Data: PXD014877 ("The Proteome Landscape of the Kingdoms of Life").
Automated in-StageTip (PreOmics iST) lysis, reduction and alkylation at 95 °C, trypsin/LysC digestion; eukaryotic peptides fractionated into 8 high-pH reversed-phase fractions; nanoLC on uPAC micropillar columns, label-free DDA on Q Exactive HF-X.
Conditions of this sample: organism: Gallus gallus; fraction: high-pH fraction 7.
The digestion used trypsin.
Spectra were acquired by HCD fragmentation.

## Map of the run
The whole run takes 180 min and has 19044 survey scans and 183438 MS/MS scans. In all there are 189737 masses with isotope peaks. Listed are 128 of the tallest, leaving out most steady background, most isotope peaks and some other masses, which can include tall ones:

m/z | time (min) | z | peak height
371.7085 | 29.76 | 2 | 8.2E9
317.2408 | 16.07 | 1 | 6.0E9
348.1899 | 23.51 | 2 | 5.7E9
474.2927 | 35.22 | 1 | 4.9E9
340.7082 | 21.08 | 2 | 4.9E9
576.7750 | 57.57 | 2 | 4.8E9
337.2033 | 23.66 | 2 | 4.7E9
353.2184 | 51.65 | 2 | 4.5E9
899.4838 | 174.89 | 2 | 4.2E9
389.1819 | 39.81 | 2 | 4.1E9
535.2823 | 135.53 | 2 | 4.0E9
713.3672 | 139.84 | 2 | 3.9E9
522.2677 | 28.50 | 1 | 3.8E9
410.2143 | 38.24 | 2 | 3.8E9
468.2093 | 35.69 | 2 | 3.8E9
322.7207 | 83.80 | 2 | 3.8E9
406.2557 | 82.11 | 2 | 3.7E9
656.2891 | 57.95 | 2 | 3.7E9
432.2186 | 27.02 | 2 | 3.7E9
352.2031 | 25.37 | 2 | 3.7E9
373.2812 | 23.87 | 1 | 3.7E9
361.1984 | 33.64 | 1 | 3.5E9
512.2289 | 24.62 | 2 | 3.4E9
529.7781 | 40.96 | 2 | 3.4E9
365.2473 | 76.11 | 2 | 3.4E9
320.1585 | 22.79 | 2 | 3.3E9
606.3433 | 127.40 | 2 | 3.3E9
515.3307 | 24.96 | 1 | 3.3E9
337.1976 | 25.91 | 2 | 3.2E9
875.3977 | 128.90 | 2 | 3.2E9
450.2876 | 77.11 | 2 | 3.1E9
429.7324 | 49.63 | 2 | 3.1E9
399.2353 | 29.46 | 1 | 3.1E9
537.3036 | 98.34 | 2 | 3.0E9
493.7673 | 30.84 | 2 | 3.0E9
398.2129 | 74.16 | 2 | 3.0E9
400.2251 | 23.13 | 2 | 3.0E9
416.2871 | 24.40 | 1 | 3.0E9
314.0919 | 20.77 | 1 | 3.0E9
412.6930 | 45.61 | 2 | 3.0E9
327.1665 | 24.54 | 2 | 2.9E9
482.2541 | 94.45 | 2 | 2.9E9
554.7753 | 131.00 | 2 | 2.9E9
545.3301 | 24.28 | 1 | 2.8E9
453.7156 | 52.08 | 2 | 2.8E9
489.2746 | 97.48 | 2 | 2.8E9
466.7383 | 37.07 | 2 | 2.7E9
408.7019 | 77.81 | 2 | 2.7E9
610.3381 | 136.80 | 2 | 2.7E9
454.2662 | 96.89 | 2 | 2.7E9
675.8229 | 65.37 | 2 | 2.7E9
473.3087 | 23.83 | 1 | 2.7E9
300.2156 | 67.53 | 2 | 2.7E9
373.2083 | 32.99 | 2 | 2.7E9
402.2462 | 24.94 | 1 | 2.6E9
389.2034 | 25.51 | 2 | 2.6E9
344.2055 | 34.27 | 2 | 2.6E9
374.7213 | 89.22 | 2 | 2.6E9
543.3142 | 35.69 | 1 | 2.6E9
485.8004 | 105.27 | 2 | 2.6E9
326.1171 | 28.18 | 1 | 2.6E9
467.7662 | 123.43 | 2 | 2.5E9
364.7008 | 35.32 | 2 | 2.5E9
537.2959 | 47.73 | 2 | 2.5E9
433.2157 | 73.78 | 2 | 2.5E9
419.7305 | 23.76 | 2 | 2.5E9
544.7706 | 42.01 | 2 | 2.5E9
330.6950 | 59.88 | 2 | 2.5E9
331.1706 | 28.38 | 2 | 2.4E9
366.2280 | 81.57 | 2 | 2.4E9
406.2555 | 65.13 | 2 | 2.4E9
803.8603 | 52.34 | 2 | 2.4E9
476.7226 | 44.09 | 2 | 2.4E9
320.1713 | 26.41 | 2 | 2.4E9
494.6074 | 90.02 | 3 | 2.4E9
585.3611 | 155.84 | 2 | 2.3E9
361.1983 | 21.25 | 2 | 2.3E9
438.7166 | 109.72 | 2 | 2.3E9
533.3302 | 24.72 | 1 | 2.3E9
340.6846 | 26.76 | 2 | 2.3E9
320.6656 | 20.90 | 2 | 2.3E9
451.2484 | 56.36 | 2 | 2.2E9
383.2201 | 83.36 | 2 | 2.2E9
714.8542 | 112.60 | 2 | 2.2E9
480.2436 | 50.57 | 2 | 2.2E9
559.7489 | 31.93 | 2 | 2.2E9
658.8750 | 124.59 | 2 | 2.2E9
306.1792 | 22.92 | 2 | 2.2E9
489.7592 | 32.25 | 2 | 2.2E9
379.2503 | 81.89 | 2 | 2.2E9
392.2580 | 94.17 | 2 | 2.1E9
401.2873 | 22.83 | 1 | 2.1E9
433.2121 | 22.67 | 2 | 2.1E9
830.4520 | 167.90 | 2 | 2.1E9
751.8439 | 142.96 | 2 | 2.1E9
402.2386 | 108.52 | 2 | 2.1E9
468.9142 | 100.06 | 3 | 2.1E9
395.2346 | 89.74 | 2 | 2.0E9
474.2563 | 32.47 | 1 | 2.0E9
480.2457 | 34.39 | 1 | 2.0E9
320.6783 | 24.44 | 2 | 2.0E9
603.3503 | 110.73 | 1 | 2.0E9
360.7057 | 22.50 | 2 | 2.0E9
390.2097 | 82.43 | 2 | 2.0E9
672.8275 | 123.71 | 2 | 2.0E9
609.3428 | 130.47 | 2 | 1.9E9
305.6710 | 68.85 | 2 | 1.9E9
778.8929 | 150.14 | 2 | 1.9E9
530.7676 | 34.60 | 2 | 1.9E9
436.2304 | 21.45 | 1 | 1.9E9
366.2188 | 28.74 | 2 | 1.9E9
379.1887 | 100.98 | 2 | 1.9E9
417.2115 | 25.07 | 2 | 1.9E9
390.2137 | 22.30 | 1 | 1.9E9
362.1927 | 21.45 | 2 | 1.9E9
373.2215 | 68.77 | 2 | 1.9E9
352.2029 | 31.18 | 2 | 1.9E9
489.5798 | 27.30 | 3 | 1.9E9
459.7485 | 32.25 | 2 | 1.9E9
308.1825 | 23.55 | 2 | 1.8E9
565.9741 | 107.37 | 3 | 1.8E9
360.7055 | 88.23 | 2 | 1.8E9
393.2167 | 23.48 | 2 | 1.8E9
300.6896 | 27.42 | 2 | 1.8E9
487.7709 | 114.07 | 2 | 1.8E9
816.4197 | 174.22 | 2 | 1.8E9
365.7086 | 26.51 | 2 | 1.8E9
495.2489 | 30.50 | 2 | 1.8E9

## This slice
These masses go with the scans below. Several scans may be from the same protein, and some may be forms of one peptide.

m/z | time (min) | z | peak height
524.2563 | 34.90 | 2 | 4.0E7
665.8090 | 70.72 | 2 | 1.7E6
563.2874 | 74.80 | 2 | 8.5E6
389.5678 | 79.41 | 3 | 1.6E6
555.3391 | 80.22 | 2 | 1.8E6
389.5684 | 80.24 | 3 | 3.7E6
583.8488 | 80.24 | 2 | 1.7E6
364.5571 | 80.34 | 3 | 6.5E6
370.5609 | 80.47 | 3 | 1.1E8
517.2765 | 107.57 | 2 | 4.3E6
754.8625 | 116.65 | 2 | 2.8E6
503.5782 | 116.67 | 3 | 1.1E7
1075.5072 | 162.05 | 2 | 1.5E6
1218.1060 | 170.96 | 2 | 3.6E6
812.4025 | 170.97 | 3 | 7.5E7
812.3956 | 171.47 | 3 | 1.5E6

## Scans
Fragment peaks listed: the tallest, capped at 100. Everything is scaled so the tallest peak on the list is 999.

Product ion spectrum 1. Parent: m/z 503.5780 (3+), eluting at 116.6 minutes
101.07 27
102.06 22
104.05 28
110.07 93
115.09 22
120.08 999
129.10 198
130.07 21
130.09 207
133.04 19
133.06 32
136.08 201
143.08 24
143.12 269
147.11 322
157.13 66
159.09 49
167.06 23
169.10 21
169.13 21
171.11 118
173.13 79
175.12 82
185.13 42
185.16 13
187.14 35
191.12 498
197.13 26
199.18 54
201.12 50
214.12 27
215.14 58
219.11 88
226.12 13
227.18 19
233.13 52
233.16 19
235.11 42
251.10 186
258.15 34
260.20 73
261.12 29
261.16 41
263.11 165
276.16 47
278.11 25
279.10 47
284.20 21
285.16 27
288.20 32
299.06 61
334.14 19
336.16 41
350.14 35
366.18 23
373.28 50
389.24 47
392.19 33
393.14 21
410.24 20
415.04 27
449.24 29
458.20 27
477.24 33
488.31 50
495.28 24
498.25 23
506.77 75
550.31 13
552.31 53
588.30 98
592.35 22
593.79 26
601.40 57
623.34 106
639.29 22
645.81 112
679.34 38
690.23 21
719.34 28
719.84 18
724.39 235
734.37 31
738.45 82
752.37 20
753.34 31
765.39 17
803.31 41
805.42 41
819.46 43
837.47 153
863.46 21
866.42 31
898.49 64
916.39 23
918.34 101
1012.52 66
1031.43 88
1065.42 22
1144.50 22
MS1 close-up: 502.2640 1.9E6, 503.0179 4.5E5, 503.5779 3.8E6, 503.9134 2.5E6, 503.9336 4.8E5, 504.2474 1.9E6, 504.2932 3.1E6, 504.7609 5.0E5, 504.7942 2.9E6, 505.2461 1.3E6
Best hit: AFDYNC[Carbamidomethyl]HLDLIK 99%
Source protein: Spliceosome associated factor 3, U4/U6 recycling protein (SART3, A0A8V0ZI49)
Ion assignments: y1 (147.11), y2 (260.20), y3 (373.28), y3^2 (187.14), y4 (488.31), y5 (601.40), y6 (738.45), y7 (898.49), y8 (1012.52), y8^2 (506.77), y9^2 (588.30), y10^2 (645.81), y11^2 (719.34), b2 (219.11), b3 (334.14), y1-H2O (129.10), y1-NH3 (130.09), y8-NH3^2 (498.25), a2 (191.12), int. LI-CO (199.18), int. LI (227.18), int. FD-CO (235.11), int. DY-CO (251.10), int. FD (263.11), int. YN (278.11), int. DY (279.10), int. HLD (366.18), int. DYN (393.14), immonium H (110.07), immonium F (120.08), immonium C(cam) (133.04), immonium Y (136.08)

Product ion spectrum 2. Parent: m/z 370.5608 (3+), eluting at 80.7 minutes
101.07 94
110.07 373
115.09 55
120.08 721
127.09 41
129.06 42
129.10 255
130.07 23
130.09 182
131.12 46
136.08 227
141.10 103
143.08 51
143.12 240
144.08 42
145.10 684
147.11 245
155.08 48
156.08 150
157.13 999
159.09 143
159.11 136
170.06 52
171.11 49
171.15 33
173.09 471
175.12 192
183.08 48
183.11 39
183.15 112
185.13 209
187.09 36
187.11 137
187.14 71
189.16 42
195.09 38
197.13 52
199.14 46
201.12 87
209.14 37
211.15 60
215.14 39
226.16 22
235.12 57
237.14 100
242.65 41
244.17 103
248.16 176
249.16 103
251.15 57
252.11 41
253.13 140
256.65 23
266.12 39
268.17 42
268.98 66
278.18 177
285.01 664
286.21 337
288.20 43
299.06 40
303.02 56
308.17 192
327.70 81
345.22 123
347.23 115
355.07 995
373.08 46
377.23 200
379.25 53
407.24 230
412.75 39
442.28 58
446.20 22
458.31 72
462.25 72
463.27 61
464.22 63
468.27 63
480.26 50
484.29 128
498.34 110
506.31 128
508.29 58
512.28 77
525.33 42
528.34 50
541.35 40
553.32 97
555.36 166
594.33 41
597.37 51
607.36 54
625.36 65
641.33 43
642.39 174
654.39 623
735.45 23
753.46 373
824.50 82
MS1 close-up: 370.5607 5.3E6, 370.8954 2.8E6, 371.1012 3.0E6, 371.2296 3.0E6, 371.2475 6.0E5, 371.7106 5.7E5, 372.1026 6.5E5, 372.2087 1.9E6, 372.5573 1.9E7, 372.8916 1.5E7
Best hit: ALTAVGLHVTK 99%
Source protein: Spliceosome associated factor 3, U4/U6 recycling protein (SART3, A0A8V0ZI49)
Ion assignments: y1 (147.11), y2 (248.16), y3 (347.23), y4 (484.29), y4^2 (242.65), y6 (654.39), y6^2 (327.70), y7 (753.46), y7^2 (377.23), y8 (824.50), y8^2 (412.75), b2 (185.13), y1-H2O (129.10), y1-NH3 (130.09), y7-H2O (735.45), b3-H2O (268.17), a2 (157.13), int. GLH (308.17), int. VGLH (407.24), immonium H (110.07)

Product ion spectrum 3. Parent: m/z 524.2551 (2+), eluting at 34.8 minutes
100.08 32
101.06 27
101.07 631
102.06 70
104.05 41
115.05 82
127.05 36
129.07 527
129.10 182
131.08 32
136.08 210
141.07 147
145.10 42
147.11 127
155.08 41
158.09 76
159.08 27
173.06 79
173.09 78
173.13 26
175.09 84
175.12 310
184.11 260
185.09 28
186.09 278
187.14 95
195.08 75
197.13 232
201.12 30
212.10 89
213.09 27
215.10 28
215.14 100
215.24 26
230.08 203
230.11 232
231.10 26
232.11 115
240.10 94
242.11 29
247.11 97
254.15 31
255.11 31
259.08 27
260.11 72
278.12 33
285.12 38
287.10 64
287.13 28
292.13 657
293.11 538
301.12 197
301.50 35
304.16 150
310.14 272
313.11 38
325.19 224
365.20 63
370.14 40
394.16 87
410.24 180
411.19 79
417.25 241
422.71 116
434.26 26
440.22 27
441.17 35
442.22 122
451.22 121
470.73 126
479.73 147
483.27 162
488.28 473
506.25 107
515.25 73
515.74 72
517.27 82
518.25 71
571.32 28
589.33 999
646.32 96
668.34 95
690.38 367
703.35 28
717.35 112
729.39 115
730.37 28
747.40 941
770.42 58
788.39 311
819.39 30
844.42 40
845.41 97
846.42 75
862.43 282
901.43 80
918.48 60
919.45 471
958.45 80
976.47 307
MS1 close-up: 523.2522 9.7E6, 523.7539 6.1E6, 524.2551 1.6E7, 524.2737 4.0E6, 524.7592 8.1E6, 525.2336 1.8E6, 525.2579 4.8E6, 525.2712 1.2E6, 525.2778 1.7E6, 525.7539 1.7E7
Best hit: AGGDGTTALER 99%
Source protein: Microtubule interacting and trafficking domain containing 1 (MITD1, F1P5I2)
Ion assignments: y1 (175.12), y2 (304.16), y3 (417.25), y4 (488.28), y5 (589.33), y6 (690.38), y7 (747.40), y8 (862.43), y9 (919.45), y10 (976.47), b2 (129.07), b3 (186.09), b4 (301.12), y2-NH3 (287.13), y5-H2O (571.32), y7-H2O (729.39), y7-NH3 (730.37), y7-H2O^2 (365.20), y8-H2O (844.42), y8-H2O^2 (422.71), y9-H2O (901.43), y9-H2O^2 (451.22), y10-H2O (958.45), y10-H2O^2 (479.73), b6-H2O (441.17), a2 (101.07), a3 (158.09), p-H2O^2 (515.25), p-NH3^2 (515.74), int. GG (115.05), int. GT-CO (131.08), int. GT-H2O (141.07), int. TA-CO (145.10), int. TA-H2O (155.08), int. GT (159.08), int. GD (173.06), int. TA (173.09), int. GGD (230.08), int. GGDG (287.10), immonium E (102.06)

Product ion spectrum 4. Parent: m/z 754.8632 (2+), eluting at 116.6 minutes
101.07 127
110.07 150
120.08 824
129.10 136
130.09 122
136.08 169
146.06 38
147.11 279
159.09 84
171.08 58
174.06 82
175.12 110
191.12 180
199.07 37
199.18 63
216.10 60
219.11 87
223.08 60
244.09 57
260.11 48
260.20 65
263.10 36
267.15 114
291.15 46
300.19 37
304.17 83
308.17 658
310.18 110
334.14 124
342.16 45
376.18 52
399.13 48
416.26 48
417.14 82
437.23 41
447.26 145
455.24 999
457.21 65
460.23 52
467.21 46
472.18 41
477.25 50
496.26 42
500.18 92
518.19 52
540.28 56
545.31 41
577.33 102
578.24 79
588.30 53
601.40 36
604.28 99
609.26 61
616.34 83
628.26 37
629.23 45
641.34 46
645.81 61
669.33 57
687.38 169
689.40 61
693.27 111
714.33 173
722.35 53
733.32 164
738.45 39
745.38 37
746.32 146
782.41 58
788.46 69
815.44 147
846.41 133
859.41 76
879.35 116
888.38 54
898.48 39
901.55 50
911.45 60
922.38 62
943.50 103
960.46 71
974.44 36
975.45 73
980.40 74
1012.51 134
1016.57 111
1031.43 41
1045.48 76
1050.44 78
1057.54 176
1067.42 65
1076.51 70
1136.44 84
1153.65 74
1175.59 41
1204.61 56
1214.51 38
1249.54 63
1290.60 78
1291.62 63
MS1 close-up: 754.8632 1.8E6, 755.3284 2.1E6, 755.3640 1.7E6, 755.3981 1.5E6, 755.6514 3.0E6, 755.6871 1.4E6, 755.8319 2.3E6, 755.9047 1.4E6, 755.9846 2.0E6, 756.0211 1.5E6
Same neutral mass as scan 1, in a different charge state and at about the same time. Shared peaks include scan 1's y1, y2, y5, y6, y7, y8, y9^2 and y10^2.
Best hit: AFDYNC[Carbamidomethyl]HLDLIK 99%
Source protein: Spliceosome associated factor 3, U4/U6 recycling protein (SART3, A0A8V0ZI49)
Ion assignments: y1 (147.11), y2 (260.20), y5 (601.40), y6 (738.45), y7 (898.48), y8 (1012.51), y9 (1175.59), y9^2 (588.30), y10 (1290.60), y10^2 (645.81), b2 (219.11), b3 (334.14), b9 (1136.44), b10 (1249.54), y1-H2O (129.10), y1-NH3 (130.09), a2 (191.12), immonium H (110.07), immonium F (120.08), immonium Y (136.08)

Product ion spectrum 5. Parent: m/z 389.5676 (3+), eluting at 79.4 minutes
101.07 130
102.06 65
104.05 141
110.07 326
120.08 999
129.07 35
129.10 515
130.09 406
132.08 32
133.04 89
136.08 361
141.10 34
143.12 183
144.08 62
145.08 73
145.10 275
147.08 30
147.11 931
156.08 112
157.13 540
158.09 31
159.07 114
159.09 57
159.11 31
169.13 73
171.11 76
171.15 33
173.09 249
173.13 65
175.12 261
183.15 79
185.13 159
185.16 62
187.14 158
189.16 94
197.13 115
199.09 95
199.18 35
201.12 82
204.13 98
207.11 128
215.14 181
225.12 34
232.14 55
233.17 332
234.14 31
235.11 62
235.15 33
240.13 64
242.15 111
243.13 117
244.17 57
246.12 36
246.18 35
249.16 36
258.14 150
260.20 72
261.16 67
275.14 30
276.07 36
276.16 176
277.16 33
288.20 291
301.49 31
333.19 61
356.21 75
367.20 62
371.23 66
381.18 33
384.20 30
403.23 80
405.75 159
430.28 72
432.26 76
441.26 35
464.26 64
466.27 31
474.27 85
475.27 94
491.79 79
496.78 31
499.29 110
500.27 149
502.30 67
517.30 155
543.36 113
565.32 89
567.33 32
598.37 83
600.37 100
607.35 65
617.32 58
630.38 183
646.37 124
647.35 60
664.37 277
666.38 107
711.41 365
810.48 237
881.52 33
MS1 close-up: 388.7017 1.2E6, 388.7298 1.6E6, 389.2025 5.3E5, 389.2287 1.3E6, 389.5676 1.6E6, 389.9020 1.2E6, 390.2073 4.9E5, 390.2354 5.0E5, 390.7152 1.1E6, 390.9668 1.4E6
Against scan 2, this peptide measures about 57.02 Da heavier. Recurring here: that scan's b2 and y1. Shifted by that mass, divided by the ion's charge: that scan's y6 to 711.41, y6^2 to 356.21, y7 to 810.48, y7^2 to 405.75, y8 to 881.52.
Best hit: ALTAVGLH[Carbamidomethyl]VTK 65%
Source protein: Spliceosome associated factor 3, U4/U6 recycling protein (SART3, A0A8V0ZI49), if the peptide is right
Ion assignments: y1 (147.11), y6 (711.41), y6^2 (356.21), y7 (810.48), y7^2 (405.75), y8 (881.52), y8^2 (441.26), y9^2 (491.79), b2 (185.13), y1-H2O (129.10), y1-NH3 (130.09), y8-H2O^2 (432.26), a2 (157.13), int. VGLH[Carbamidomethyl] (464.26), immonium H (110.07)

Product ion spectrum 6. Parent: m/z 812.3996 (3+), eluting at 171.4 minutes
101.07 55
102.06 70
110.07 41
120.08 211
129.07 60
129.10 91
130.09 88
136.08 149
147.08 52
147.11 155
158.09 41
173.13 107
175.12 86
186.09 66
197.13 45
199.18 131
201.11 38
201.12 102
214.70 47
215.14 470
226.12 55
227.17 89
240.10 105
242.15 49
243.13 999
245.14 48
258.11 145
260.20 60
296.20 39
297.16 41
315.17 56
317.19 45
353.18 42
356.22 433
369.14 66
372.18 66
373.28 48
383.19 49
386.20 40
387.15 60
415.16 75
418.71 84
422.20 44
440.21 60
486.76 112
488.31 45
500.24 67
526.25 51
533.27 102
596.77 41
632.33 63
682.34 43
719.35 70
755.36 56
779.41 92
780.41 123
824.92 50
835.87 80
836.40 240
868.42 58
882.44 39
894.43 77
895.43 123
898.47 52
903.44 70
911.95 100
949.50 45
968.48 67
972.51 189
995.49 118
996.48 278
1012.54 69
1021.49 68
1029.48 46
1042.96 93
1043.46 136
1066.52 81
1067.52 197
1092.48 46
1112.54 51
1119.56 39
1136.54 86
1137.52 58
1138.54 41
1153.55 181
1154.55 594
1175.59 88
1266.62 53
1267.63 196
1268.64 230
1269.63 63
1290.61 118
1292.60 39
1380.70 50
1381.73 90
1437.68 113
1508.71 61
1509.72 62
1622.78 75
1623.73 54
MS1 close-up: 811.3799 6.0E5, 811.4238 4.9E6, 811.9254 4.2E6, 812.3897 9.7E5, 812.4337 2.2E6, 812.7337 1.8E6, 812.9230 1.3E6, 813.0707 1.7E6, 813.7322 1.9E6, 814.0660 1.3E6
Against scan 1, this peptide measures about 926.46 Da heavier. The peaks in common include that scan's y1, y2, y3, y4, y7, y8 and y11^2.
Best hit: LEEQLSINAFDYNC[Carbamidomethyl]HLDLIK 99%
Source protein: Spliceosome associated factor 3, U4/U6 recycling protein (SART3, A0A8V0ZI49)
Ion assignments: y1 (147.11), y2 (260.20), y3 (373.28), y4 (488.31), y7 (898.47), y8 (1012.54), y9 (1175.59), y10 (1290.61), y11 (1437.68), y11^2 (719.35), y12 (1508.71), y13 (1622.78), y14^2 (868.42), y15^2 (911.95), y16^2 (968.48), b2 (243.13), b3 (372.18), b4 (500.24), y1-H2O (129.10), y1-NH3 (130.09), y8-NH3 (995.49), y15-NH3^2 (903.44), b6-H2O (682.34), b19-NH3^2 (1136.54), a2 (215.14), int. SIN-H2O (297.16), int. SIN (315.17), int. EEQ-H2O (369.14), int. SINA (386.20), int. EEQ (387.15), immonium Q (101.07), immonium E (102.06), immonium H (110.07), immonium F (120.08), immonium Y (136.08), y12 13C (1509.72)
Probable second peptide in the scan: LELLSATDFVSEAAR, 2+, precursor 811.42. Ions: y1 (175.12), y3 (317.19), b3 (356.22), y6 (632.33), y7 (779.41), y8 (894.43), y10 (1066.52), y11 (1153.55)

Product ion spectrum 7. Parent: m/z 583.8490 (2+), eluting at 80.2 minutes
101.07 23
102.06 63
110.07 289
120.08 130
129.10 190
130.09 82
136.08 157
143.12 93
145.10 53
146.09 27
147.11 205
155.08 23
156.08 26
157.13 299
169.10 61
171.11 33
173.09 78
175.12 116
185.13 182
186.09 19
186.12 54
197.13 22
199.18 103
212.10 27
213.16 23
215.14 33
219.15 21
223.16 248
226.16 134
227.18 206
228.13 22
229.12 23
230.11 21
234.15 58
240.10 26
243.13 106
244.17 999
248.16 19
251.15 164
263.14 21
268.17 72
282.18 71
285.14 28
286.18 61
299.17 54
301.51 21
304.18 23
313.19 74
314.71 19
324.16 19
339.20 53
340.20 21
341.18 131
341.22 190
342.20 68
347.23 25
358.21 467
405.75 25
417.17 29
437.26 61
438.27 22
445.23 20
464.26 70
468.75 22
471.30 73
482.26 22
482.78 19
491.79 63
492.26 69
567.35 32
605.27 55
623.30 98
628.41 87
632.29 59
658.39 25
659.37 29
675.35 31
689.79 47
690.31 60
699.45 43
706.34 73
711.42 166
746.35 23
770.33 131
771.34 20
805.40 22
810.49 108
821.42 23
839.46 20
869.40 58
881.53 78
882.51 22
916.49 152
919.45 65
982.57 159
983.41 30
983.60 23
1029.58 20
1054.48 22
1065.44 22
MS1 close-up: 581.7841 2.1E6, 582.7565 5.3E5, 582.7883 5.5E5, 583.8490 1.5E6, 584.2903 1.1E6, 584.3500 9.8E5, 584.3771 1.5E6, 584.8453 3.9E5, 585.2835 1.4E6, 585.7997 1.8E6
Relative to scan 2, the neutral mass is about 57.02 Da heavier. Shared peaks include scan 2's b2, y1, y2 and y3. Shifted by that mass, divided by the ion's charge: that scan's y6 to 711.42, y7 to 810.49, y7^2 to 405.75, y8 to 881.53.
Best hit: ALTAVGLH[Carbamidomethyl]VTK 70%
Source protein: Spliceosome associated factor 3, U4/U6 recycling protein (SART3, A0A8V0ZI49), if the peptide is right
Ion assignments: y1 (147.11), y2 (248.16), y3 (347.23), y6 (711.42), y7 (810.49), y7^2 (405.75), y8 (881.53), y9 (982.57), y9^2 (491.79), b2 (185.13), b3 (286.18), y1-H2O (129.10), y1-NH3 (130.09), y9-H2O^2 (482.78), b3-H2O (268.17), b4-H2O (339.20), b5-H2O (438.27), a2 (157.13), int. AVG (228.13), int. AVGL (341.22), int. VGLH[Carbamidomethyl] (464.26), immonium H (110.07)

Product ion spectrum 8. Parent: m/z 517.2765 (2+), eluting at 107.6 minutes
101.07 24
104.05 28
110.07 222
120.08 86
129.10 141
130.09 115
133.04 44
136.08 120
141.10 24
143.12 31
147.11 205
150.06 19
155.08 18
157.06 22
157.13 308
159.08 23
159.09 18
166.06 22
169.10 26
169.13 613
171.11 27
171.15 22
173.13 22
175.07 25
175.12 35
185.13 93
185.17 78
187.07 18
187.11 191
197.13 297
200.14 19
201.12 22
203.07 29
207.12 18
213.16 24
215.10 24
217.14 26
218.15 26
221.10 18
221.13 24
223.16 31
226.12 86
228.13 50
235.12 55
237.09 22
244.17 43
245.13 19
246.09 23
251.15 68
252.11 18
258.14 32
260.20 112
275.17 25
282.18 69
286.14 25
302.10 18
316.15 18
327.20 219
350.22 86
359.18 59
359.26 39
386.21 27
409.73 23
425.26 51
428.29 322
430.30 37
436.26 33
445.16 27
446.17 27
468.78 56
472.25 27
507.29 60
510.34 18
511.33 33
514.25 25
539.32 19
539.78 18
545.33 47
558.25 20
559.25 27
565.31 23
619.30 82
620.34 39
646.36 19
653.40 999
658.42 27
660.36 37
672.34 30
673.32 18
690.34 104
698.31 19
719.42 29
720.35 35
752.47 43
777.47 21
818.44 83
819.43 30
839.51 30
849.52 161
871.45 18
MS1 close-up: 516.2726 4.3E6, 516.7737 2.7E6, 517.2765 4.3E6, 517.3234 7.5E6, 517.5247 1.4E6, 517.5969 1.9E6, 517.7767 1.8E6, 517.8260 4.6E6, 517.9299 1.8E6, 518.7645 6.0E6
Best hit: unknown

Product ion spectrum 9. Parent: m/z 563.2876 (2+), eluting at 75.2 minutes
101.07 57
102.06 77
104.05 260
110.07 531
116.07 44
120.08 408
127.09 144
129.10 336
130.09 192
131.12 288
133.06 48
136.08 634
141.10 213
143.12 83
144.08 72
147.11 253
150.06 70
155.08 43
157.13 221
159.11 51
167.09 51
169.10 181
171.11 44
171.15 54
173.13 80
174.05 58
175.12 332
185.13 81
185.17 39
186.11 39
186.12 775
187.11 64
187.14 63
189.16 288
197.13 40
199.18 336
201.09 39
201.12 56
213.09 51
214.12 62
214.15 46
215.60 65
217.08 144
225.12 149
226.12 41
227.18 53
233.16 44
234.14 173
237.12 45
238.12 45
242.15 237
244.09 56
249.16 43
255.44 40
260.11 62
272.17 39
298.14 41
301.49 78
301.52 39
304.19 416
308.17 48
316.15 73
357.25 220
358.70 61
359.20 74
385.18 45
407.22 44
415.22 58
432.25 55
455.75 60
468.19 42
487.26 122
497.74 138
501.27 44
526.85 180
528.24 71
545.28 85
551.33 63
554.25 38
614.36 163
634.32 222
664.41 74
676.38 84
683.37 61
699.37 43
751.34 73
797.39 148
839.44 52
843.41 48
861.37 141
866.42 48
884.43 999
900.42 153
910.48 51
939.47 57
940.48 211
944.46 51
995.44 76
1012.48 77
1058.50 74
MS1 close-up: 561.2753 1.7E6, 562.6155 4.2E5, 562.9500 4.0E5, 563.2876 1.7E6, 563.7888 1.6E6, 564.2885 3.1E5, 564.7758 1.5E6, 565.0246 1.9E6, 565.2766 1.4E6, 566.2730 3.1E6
Best hit: LQSYFQSPR 99%
Source protein: E3 ubiquitin-protein ligase (DTX3L, A0A8V0ZF21)
Ion assignments: y1 (175.12), y2 (272.17), y3 (359.20), y4 (487.26), y5 (634.32), y6 (797.39), y7 (884.43), y8 (1012.48), b2 (242.15), y7-H2O (866.42), y8-NH3 (995.44), y8-H2O^2 (497.74), b2-NH3 (225.12), a2 (214.15), immonium Q (101.07), immonium F (120.08), immonium Y (136.08)

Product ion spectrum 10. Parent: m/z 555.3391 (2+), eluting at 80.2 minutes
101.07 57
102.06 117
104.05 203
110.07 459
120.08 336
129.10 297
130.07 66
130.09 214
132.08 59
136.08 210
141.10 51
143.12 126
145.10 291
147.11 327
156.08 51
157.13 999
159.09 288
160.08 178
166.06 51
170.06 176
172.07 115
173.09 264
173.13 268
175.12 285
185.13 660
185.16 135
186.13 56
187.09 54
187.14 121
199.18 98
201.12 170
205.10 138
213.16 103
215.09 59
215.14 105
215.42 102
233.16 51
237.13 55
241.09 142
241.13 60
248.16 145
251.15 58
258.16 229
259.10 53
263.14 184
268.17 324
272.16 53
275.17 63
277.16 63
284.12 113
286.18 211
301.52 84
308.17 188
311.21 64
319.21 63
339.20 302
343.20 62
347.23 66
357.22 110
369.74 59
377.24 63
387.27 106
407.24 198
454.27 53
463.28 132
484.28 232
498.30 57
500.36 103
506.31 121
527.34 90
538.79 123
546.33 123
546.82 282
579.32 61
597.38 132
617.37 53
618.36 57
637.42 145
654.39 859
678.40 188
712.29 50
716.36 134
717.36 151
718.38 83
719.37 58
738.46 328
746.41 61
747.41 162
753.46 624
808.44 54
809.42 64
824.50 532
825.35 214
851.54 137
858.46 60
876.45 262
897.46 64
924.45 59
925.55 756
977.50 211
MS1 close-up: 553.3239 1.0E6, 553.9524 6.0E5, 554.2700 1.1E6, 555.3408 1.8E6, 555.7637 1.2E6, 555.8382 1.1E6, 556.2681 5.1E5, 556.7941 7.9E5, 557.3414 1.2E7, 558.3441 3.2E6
The same neutral mass as scan 2, at another charge and at about the same time. Recurring here: scan 2's y1, y2, y3, y4, y6, y7, y7^2 and y8.
Best hit: ALTAVGLHVTK 99%
Source protein: Spliceosome associated factor 3, U4/U6 recycling protein (SART3, A0A8V0ZI49)
Ion assignments: y1 (147.11), y2 (248.16), y3 (347.23), y4 (484.28), y5 (597.38), y6 (654.39), y7 (753.46), y7^2 (377.24), y8 (824.50), y9 (925.55), y9^2 (463.28), b2 (185.13), b3 (286.18), b4 (357.22), y1-H2O (129.10), y1-NH3 (130.09), y9-H2O^2 (454.27), b3-H2O (268.17), b4-H2O (339.20), a2 (157.13), p-H2O^2 (546.33), int. TA-CO (145.10), int. TA (173.09), int. VT-CO (173.13), int. LT-CO (187.14), int. VT (201.12), int. LT (215.14), int. HV (237.13), int. LH (251.15), int. TAV (272.16), int. GLH (308.17), int. VGLH (407.24), immonium H (110.07)

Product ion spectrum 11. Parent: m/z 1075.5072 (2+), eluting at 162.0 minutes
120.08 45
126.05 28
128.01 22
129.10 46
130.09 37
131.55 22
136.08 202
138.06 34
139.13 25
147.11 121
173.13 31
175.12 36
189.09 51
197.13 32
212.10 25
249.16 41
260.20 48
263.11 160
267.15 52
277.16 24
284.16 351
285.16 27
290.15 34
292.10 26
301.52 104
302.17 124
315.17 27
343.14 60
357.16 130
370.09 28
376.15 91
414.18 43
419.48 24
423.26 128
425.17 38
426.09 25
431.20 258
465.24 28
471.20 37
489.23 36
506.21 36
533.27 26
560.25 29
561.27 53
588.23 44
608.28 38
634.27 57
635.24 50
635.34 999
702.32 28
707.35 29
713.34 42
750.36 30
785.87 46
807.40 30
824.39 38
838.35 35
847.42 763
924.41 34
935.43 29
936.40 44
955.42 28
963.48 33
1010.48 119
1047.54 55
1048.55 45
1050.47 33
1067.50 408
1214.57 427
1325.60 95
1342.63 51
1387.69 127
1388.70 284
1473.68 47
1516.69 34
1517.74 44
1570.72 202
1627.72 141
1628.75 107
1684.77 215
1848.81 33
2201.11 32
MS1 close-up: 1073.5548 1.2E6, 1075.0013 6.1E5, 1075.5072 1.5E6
Best hit: TSIYGGPMQFGYPDPDYLK selected as M+1 99%
Source protein: E3 ubiquitin-protein ligase (DTX3L, A0A8V0ZF21)
Ion assignments: y1 (147.11), y2 (260.20), y3 (423.26), y5 (635.34), y6 (750.36), y7 (847.42), y8 (1010.48), y9 (1067.50), y10 (1214.57), y11 (1342.63), y12 (1473.68), y13 (1570.72), y13^2 (785.87), y14 (1627.72), y15 (1684.77), y16^2 (924.41), b2 (189.09), b3 (302.17), b4 (465.24), b9 (935.43), y1-H2O (129.10), y1-NH3 (130.09), y9-NH3 (1050.47), y11-NH3 (1325.60), b3-H2O (284.16), b6-H2O (561.27), int. GGP (212.10), int. GGPM (343.14), int. PMQ (357.16), int. YPD (376.15), int. GPMQ (414.18), int. PDYL (489.23), int. PDPDY (588.23), immonium F (120.08), immonium Y (136.08)

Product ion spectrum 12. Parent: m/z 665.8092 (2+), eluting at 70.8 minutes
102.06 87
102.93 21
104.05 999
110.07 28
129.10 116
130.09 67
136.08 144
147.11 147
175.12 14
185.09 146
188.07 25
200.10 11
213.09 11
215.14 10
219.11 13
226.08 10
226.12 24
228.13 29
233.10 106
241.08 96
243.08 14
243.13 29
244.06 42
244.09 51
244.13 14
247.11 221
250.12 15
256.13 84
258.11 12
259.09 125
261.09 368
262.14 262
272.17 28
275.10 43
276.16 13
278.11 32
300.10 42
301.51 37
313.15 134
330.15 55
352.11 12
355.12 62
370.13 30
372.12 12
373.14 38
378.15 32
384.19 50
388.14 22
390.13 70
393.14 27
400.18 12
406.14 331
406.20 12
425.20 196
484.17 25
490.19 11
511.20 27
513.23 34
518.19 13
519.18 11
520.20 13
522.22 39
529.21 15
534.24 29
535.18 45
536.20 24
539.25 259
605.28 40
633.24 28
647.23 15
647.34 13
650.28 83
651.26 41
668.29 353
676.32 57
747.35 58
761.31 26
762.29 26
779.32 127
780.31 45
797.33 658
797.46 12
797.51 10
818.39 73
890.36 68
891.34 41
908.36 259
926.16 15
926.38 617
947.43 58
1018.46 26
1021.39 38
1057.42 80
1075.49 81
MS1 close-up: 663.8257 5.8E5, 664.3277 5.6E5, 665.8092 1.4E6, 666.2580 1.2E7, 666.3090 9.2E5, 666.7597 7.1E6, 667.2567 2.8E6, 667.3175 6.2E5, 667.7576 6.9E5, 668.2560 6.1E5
Best hit: [Acetyl]-AAAGAEAAAAEEEK 90%
Source protein: Spliceosome associated factor 3, U4/U6 recycling protein (SART3, A0A8V0ZI49)
Ion assignments: y1 (147.11), y2 (276.16), y4 (534.24), y5 (605.28), y6 (676.32), y7 (747.35), y8 (818.39), y9 (947.43), y10 (1018.46), y11 (1075.49), b2 (185.09), b3 (256.13), b4 (313.15), b5 (384.19), b6 (513.23), y1-H2O (129.10), y1-NH3 (130.09), a3 (228.13), immonium E (102.06)

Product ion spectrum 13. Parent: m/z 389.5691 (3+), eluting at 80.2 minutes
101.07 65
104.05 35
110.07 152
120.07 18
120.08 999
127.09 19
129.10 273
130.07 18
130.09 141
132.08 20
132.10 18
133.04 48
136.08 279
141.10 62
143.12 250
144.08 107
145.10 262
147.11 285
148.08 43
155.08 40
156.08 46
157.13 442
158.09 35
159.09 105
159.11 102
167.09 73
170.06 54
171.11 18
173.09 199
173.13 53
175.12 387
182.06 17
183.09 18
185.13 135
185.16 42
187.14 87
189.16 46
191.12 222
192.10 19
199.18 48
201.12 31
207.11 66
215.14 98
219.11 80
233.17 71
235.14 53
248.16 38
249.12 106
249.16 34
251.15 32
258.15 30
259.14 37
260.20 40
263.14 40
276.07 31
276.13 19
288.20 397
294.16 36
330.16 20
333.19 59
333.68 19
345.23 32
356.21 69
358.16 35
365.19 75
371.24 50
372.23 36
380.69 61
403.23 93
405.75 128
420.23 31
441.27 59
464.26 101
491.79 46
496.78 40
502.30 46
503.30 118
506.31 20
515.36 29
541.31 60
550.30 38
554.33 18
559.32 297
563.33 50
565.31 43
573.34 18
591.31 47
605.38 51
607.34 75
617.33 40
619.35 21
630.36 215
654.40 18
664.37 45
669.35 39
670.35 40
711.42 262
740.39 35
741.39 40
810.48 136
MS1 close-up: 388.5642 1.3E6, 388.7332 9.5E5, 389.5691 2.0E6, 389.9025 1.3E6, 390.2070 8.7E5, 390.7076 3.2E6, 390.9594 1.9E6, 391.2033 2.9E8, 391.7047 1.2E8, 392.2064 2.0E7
Compared with scan 10, the neutral mass is about 57.02 Da heavier. Recurring here: scan 10's b2, y1 and y2. Shifted by that mass, divided by the ion's charge: that scan's y4 to 541.31, y5 to 654.40, y6 to 711.42, y7 to 810.48, y7^2 to 405.75.
Best hit: ALTAVGLH[Carbamidomethyl]VTK 75%
Source protein: Spliceosome associated factor 3, U4/U6 recycling protein (SART3, A0A8V0ZI49), if the peptide is right
Ion assignments: y1 (147.11), y2 (248.16), y4 (541.31), y5 (654.40), y6 (711.42), y6^2 (356.21), y7 (810.48), y7^2 (405.75), y8^2 (441.27), y9^2 (491.79), b2 (185.13), y1-H2O (129.10), y1-NH3 (130.09), a2 (157.13), int. GLH[Carbamidomethyl] (365.19), int. VGLH[Carbamidomethyl] (464.26), immonium H (110.07)

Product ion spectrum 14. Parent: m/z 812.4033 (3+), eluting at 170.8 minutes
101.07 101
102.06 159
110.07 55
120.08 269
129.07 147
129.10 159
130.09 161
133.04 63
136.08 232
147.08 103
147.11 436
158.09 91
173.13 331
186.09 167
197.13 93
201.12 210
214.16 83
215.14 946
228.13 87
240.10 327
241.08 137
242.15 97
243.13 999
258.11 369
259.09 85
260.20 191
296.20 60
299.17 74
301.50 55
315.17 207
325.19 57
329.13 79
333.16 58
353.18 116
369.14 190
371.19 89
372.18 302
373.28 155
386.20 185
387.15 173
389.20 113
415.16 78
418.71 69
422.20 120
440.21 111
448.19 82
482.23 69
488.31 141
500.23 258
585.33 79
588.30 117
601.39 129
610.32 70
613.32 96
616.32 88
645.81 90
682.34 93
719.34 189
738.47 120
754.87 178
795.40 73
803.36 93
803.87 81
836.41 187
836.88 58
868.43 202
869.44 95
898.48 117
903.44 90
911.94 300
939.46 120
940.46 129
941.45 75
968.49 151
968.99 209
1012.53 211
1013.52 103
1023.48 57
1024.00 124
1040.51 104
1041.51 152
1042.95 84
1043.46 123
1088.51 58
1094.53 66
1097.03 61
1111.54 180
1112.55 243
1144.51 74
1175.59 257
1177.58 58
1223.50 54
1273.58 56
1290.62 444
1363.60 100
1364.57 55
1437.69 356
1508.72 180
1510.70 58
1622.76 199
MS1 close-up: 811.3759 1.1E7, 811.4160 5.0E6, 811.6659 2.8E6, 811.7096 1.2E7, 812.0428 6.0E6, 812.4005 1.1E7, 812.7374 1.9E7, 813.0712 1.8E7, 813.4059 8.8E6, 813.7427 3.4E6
Same precursor as scan 6. The peaks in common include scan 6's y10, y11, y11^2, y12, y13, y14^2, y15^2 and y16^2.
Best hit: LEEQLSINAFDYNC[Carbamidomethyl]HLDLIK 99%
Source protein: Spliceosome associated factor 3, U4/U6 recycling protein (SART3, A0A8V0ZI49)
Ion assignments: y1 (147.11), y2 (260.20), y3 (373.28), y4 (488.31), y5 (601.39), y7 (898.48), y8 (1012.53), y9 (1175.59), y9^2 (588.30), y10 (1290.62), y10^2 (645.81), y11 (1437.69), y11^2 (719.34), y12 (1508.72), y12^2 (754.87), y13 (1622.76), y14^2 (868.43), y15^2 (911.94), y16^2 (968.49), y18^2 (1097.03), b2 (243.13), b3 (372.18), b4 (500.23), b5 (613.32), b18^2 (1088.51), y1-H2O (129.10), y1-NH3 (130.09), y10-NH3 (1273.58), y15-NH3^2 (903.44), y17-NH3^2 (1024.00), b4-H2O (482.23), b6-H2O (682.34), a2 (215.14), a5 (585.33), int. NA-CO (158.09), int. LS-CO (173.13), int. NA (186.09), int. LS (201.12), int. QL-CO (214.16), int. IN (228.13), int. EQ-H2O (240.10), int. QL (242.15), int. EQ (258.11), int. INA (299.17), int. SIN (315.17), int. NAF (333.16), int. EQL-H2O (353.18), int. EEQ-H2O (369.14), int. EQL (371.19), int. SINA (386.20), int. EEQ (387.15), int. NAFD (448.19), immonium Q (101.07), immonium E (102.06), immonium H (110.07), immonium F (120.08), immonium C(cam) (133.04), immonium Y (136.08), y16^2 13C (968.99)
Probable second peptide in the scan: VSC[Carbamidomethyl]LGVTDDGM[Oxidation]AVATGSWDSFLK, 3+, precursor 811.37. Ions: y6 (795.40), y8 (939.46), y9 (1040.51), y10 (1111.54)

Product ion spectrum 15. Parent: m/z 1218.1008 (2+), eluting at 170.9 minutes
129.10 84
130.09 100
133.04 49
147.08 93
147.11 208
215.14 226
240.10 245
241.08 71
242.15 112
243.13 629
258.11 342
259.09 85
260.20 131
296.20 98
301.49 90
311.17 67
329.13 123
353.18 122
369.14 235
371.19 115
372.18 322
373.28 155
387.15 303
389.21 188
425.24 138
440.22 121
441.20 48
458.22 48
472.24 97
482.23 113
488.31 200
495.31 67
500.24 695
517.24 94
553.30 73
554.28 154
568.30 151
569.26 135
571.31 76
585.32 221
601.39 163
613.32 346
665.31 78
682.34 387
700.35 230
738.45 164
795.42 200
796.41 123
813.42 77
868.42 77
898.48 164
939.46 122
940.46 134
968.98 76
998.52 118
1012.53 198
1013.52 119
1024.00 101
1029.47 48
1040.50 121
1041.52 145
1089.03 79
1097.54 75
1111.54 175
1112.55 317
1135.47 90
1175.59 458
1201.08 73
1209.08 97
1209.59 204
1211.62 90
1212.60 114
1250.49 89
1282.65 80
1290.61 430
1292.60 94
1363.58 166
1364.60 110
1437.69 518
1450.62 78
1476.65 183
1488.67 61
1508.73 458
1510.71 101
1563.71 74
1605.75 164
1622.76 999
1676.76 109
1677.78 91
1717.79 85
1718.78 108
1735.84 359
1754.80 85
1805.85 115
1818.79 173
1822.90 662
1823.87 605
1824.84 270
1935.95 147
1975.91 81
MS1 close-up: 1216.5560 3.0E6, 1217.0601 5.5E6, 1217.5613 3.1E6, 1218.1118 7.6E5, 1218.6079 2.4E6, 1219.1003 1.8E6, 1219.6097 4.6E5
Same neutral mass as scan 14, in a different charge state and at about the same time. Shared peaks include that scan's y7, y8, y9, y10, y11, y12, y13 and y14^2.
Best hit: LEEQLSINAFDYNC[Carbamidomethyl]HLDLIK 99%
Source protein: Spliceosome associated factor 3, U4/U6 recycling protein (SART3, A0A8V0ZI49)
Ion assignments: y1 (147.11), y2 (260.20), y3 (373.28), y4 (488.31), y5 (601.39), y6 (738.45), y7 (898.48), y8 (1012.53), y9 (1175.59), y10 (1290.61), y11 (1437.69), y12 (1508.73), y13 (1622.76), y14 (1735.84), y14^2 (868.42), y15 (1822.90), y16 (1935.95), b2 (243.13), b3 (372.18), b4 (500.24), b5 (613.32), b6 (700.35), b9 (998.52), y1-H2O (129.10), y1-NH3 (130.09), y13-NH3 (1605.75), y15-NH3 (1805.85), y17-NH3^2 (1024.00), b4-H2O (482.23), b6-H2O (682.34), b7-H2O (795.42), b7-NH3 (796.41), a2 (215.14), a4 (472.24), a5 (585.32), p-H2O^2 (1209.08), p-NH3^2 (1209.59), int. EQ-H2O (240.10), int. EE-H2O (241.08), int. QL (242.15), int. EQ (258.11), int. EE (259.09), int. EQL-H2O (353.18), int. EEQ-H2O (369.14), int. EQL (371.19), int. EEQ (387.15), int. EQLS (458.22), immonium C(cam) (133.04)

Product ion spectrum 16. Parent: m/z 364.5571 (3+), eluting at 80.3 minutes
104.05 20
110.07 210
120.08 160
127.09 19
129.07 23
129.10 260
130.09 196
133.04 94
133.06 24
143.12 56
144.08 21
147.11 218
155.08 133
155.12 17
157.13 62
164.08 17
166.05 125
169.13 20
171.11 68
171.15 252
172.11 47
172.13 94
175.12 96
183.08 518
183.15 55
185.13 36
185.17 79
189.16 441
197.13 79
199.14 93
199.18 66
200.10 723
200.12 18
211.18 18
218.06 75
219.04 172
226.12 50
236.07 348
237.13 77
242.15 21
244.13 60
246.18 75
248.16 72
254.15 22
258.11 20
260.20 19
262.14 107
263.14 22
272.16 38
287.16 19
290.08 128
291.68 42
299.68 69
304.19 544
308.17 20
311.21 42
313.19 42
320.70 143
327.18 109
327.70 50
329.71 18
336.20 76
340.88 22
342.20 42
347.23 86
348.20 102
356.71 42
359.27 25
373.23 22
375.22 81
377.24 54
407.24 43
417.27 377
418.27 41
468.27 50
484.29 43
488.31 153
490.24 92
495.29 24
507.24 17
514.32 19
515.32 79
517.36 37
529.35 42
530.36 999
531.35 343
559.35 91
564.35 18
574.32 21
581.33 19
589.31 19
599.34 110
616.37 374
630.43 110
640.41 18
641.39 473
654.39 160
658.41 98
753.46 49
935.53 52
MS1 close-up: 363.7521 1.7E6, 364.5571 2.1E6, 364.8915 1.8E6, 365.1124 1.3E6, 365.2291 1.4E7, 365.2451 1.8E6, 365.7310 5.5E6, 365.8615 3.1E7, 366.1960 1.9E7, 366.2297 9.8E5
Best hit: ALT[Dehydrated]AVGLHVTK 40%
Source protein: Spliceosome associated factor 3, U4/U6 recycling protein (SART3, A0A8V0ZI49), if the peptide is right
Ion assignments: y1 (147.11), y2 (248.16), y3 (347.23), y4 (484.29), y6 (654.39), y6^2 (327.70), y7 (753.46), y7^2 (377.24), y10^3 (340.88), b2 (185.13), b6 (495.29), b8^2 (373.23), y1-H2O (129.10), y1-NH3 (130.09), a2 (157.13), immonium H (110.07)

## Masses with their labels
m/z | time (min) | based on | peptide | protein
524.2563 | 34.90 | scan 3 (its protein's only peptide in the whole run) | AGGDGTTALER | MITD1 (rests on one peptide)
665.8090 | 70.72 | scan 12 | [Acetyl]-AAAGAEAAAAEEEK | SART3
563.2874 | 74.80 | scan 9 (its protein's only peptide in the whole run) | LQSYFQSPR | DTX3L (rests on one peptide)
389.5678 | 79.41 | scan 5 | ALTAVGLH[Carbamidomethyl]VTK (uncertain) | SART3, if the peptide is right
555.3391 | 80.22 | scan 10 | ALTAVGLHVTK | SART3
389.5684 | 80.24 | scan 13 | ALTAVGLH[Carbamidomethyl]VTK (uncertain) | SART3, if the peptide is right
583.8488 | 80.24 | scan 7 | ALTAVGLH[Carbamidomethyl]VTK (uncertain) | SART3, if the peptide is right
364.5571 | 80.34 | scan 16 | ALT[Dehydrated]AVGLHVTK (only a guess) | SART3, if the peptide is right
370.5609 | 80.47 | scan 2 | ALTAVGLHVTK | SART3
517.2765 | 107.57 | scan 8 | unknown | -
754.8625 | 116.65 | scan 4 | AFDYNC[Carbamidomethyl]HLDLIK | SART3
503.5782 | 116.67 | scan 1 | AFDYNC[Carbamidomethyl]HLDLIK | SART3
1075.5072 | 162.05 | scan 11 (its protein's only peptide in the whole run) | TSIYGGPMQFGYPDPDYLK selected as M+1 | DTX3L (rests on one peptide)
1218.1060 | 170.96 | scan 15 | LEEQLSINAFDYNC[Carbamidomethyl]HLDLIK | SART3
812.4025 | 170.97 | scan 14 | LEEQLSINAFDYNC[Carbamidomethyl]HLDLIK | SART3
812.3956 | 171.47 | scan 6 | LEEQLSINAFDYNC[Carbamidomethyl]HLDLIK | SART3

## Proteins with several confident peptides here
- Scans 1, 2, 4, 6, 10, 12, 14 and 15: 4 peptides of Spliceosome associated factor 3, U4/U6 recycling protein (SART3, A0A8V0ZI49). These scans cover residues 2-15, 54-73 and 166-176 of its 933 residues. Scans 5, 7, 13 and 16 may belong here too.
- Scans 9 and 11: 2 peptides of E3 ubiquitin-protein ligase (DTX3L, A0A8V0ZF21). These scans cover residues 23-31 and 707-725 of its 737 residues.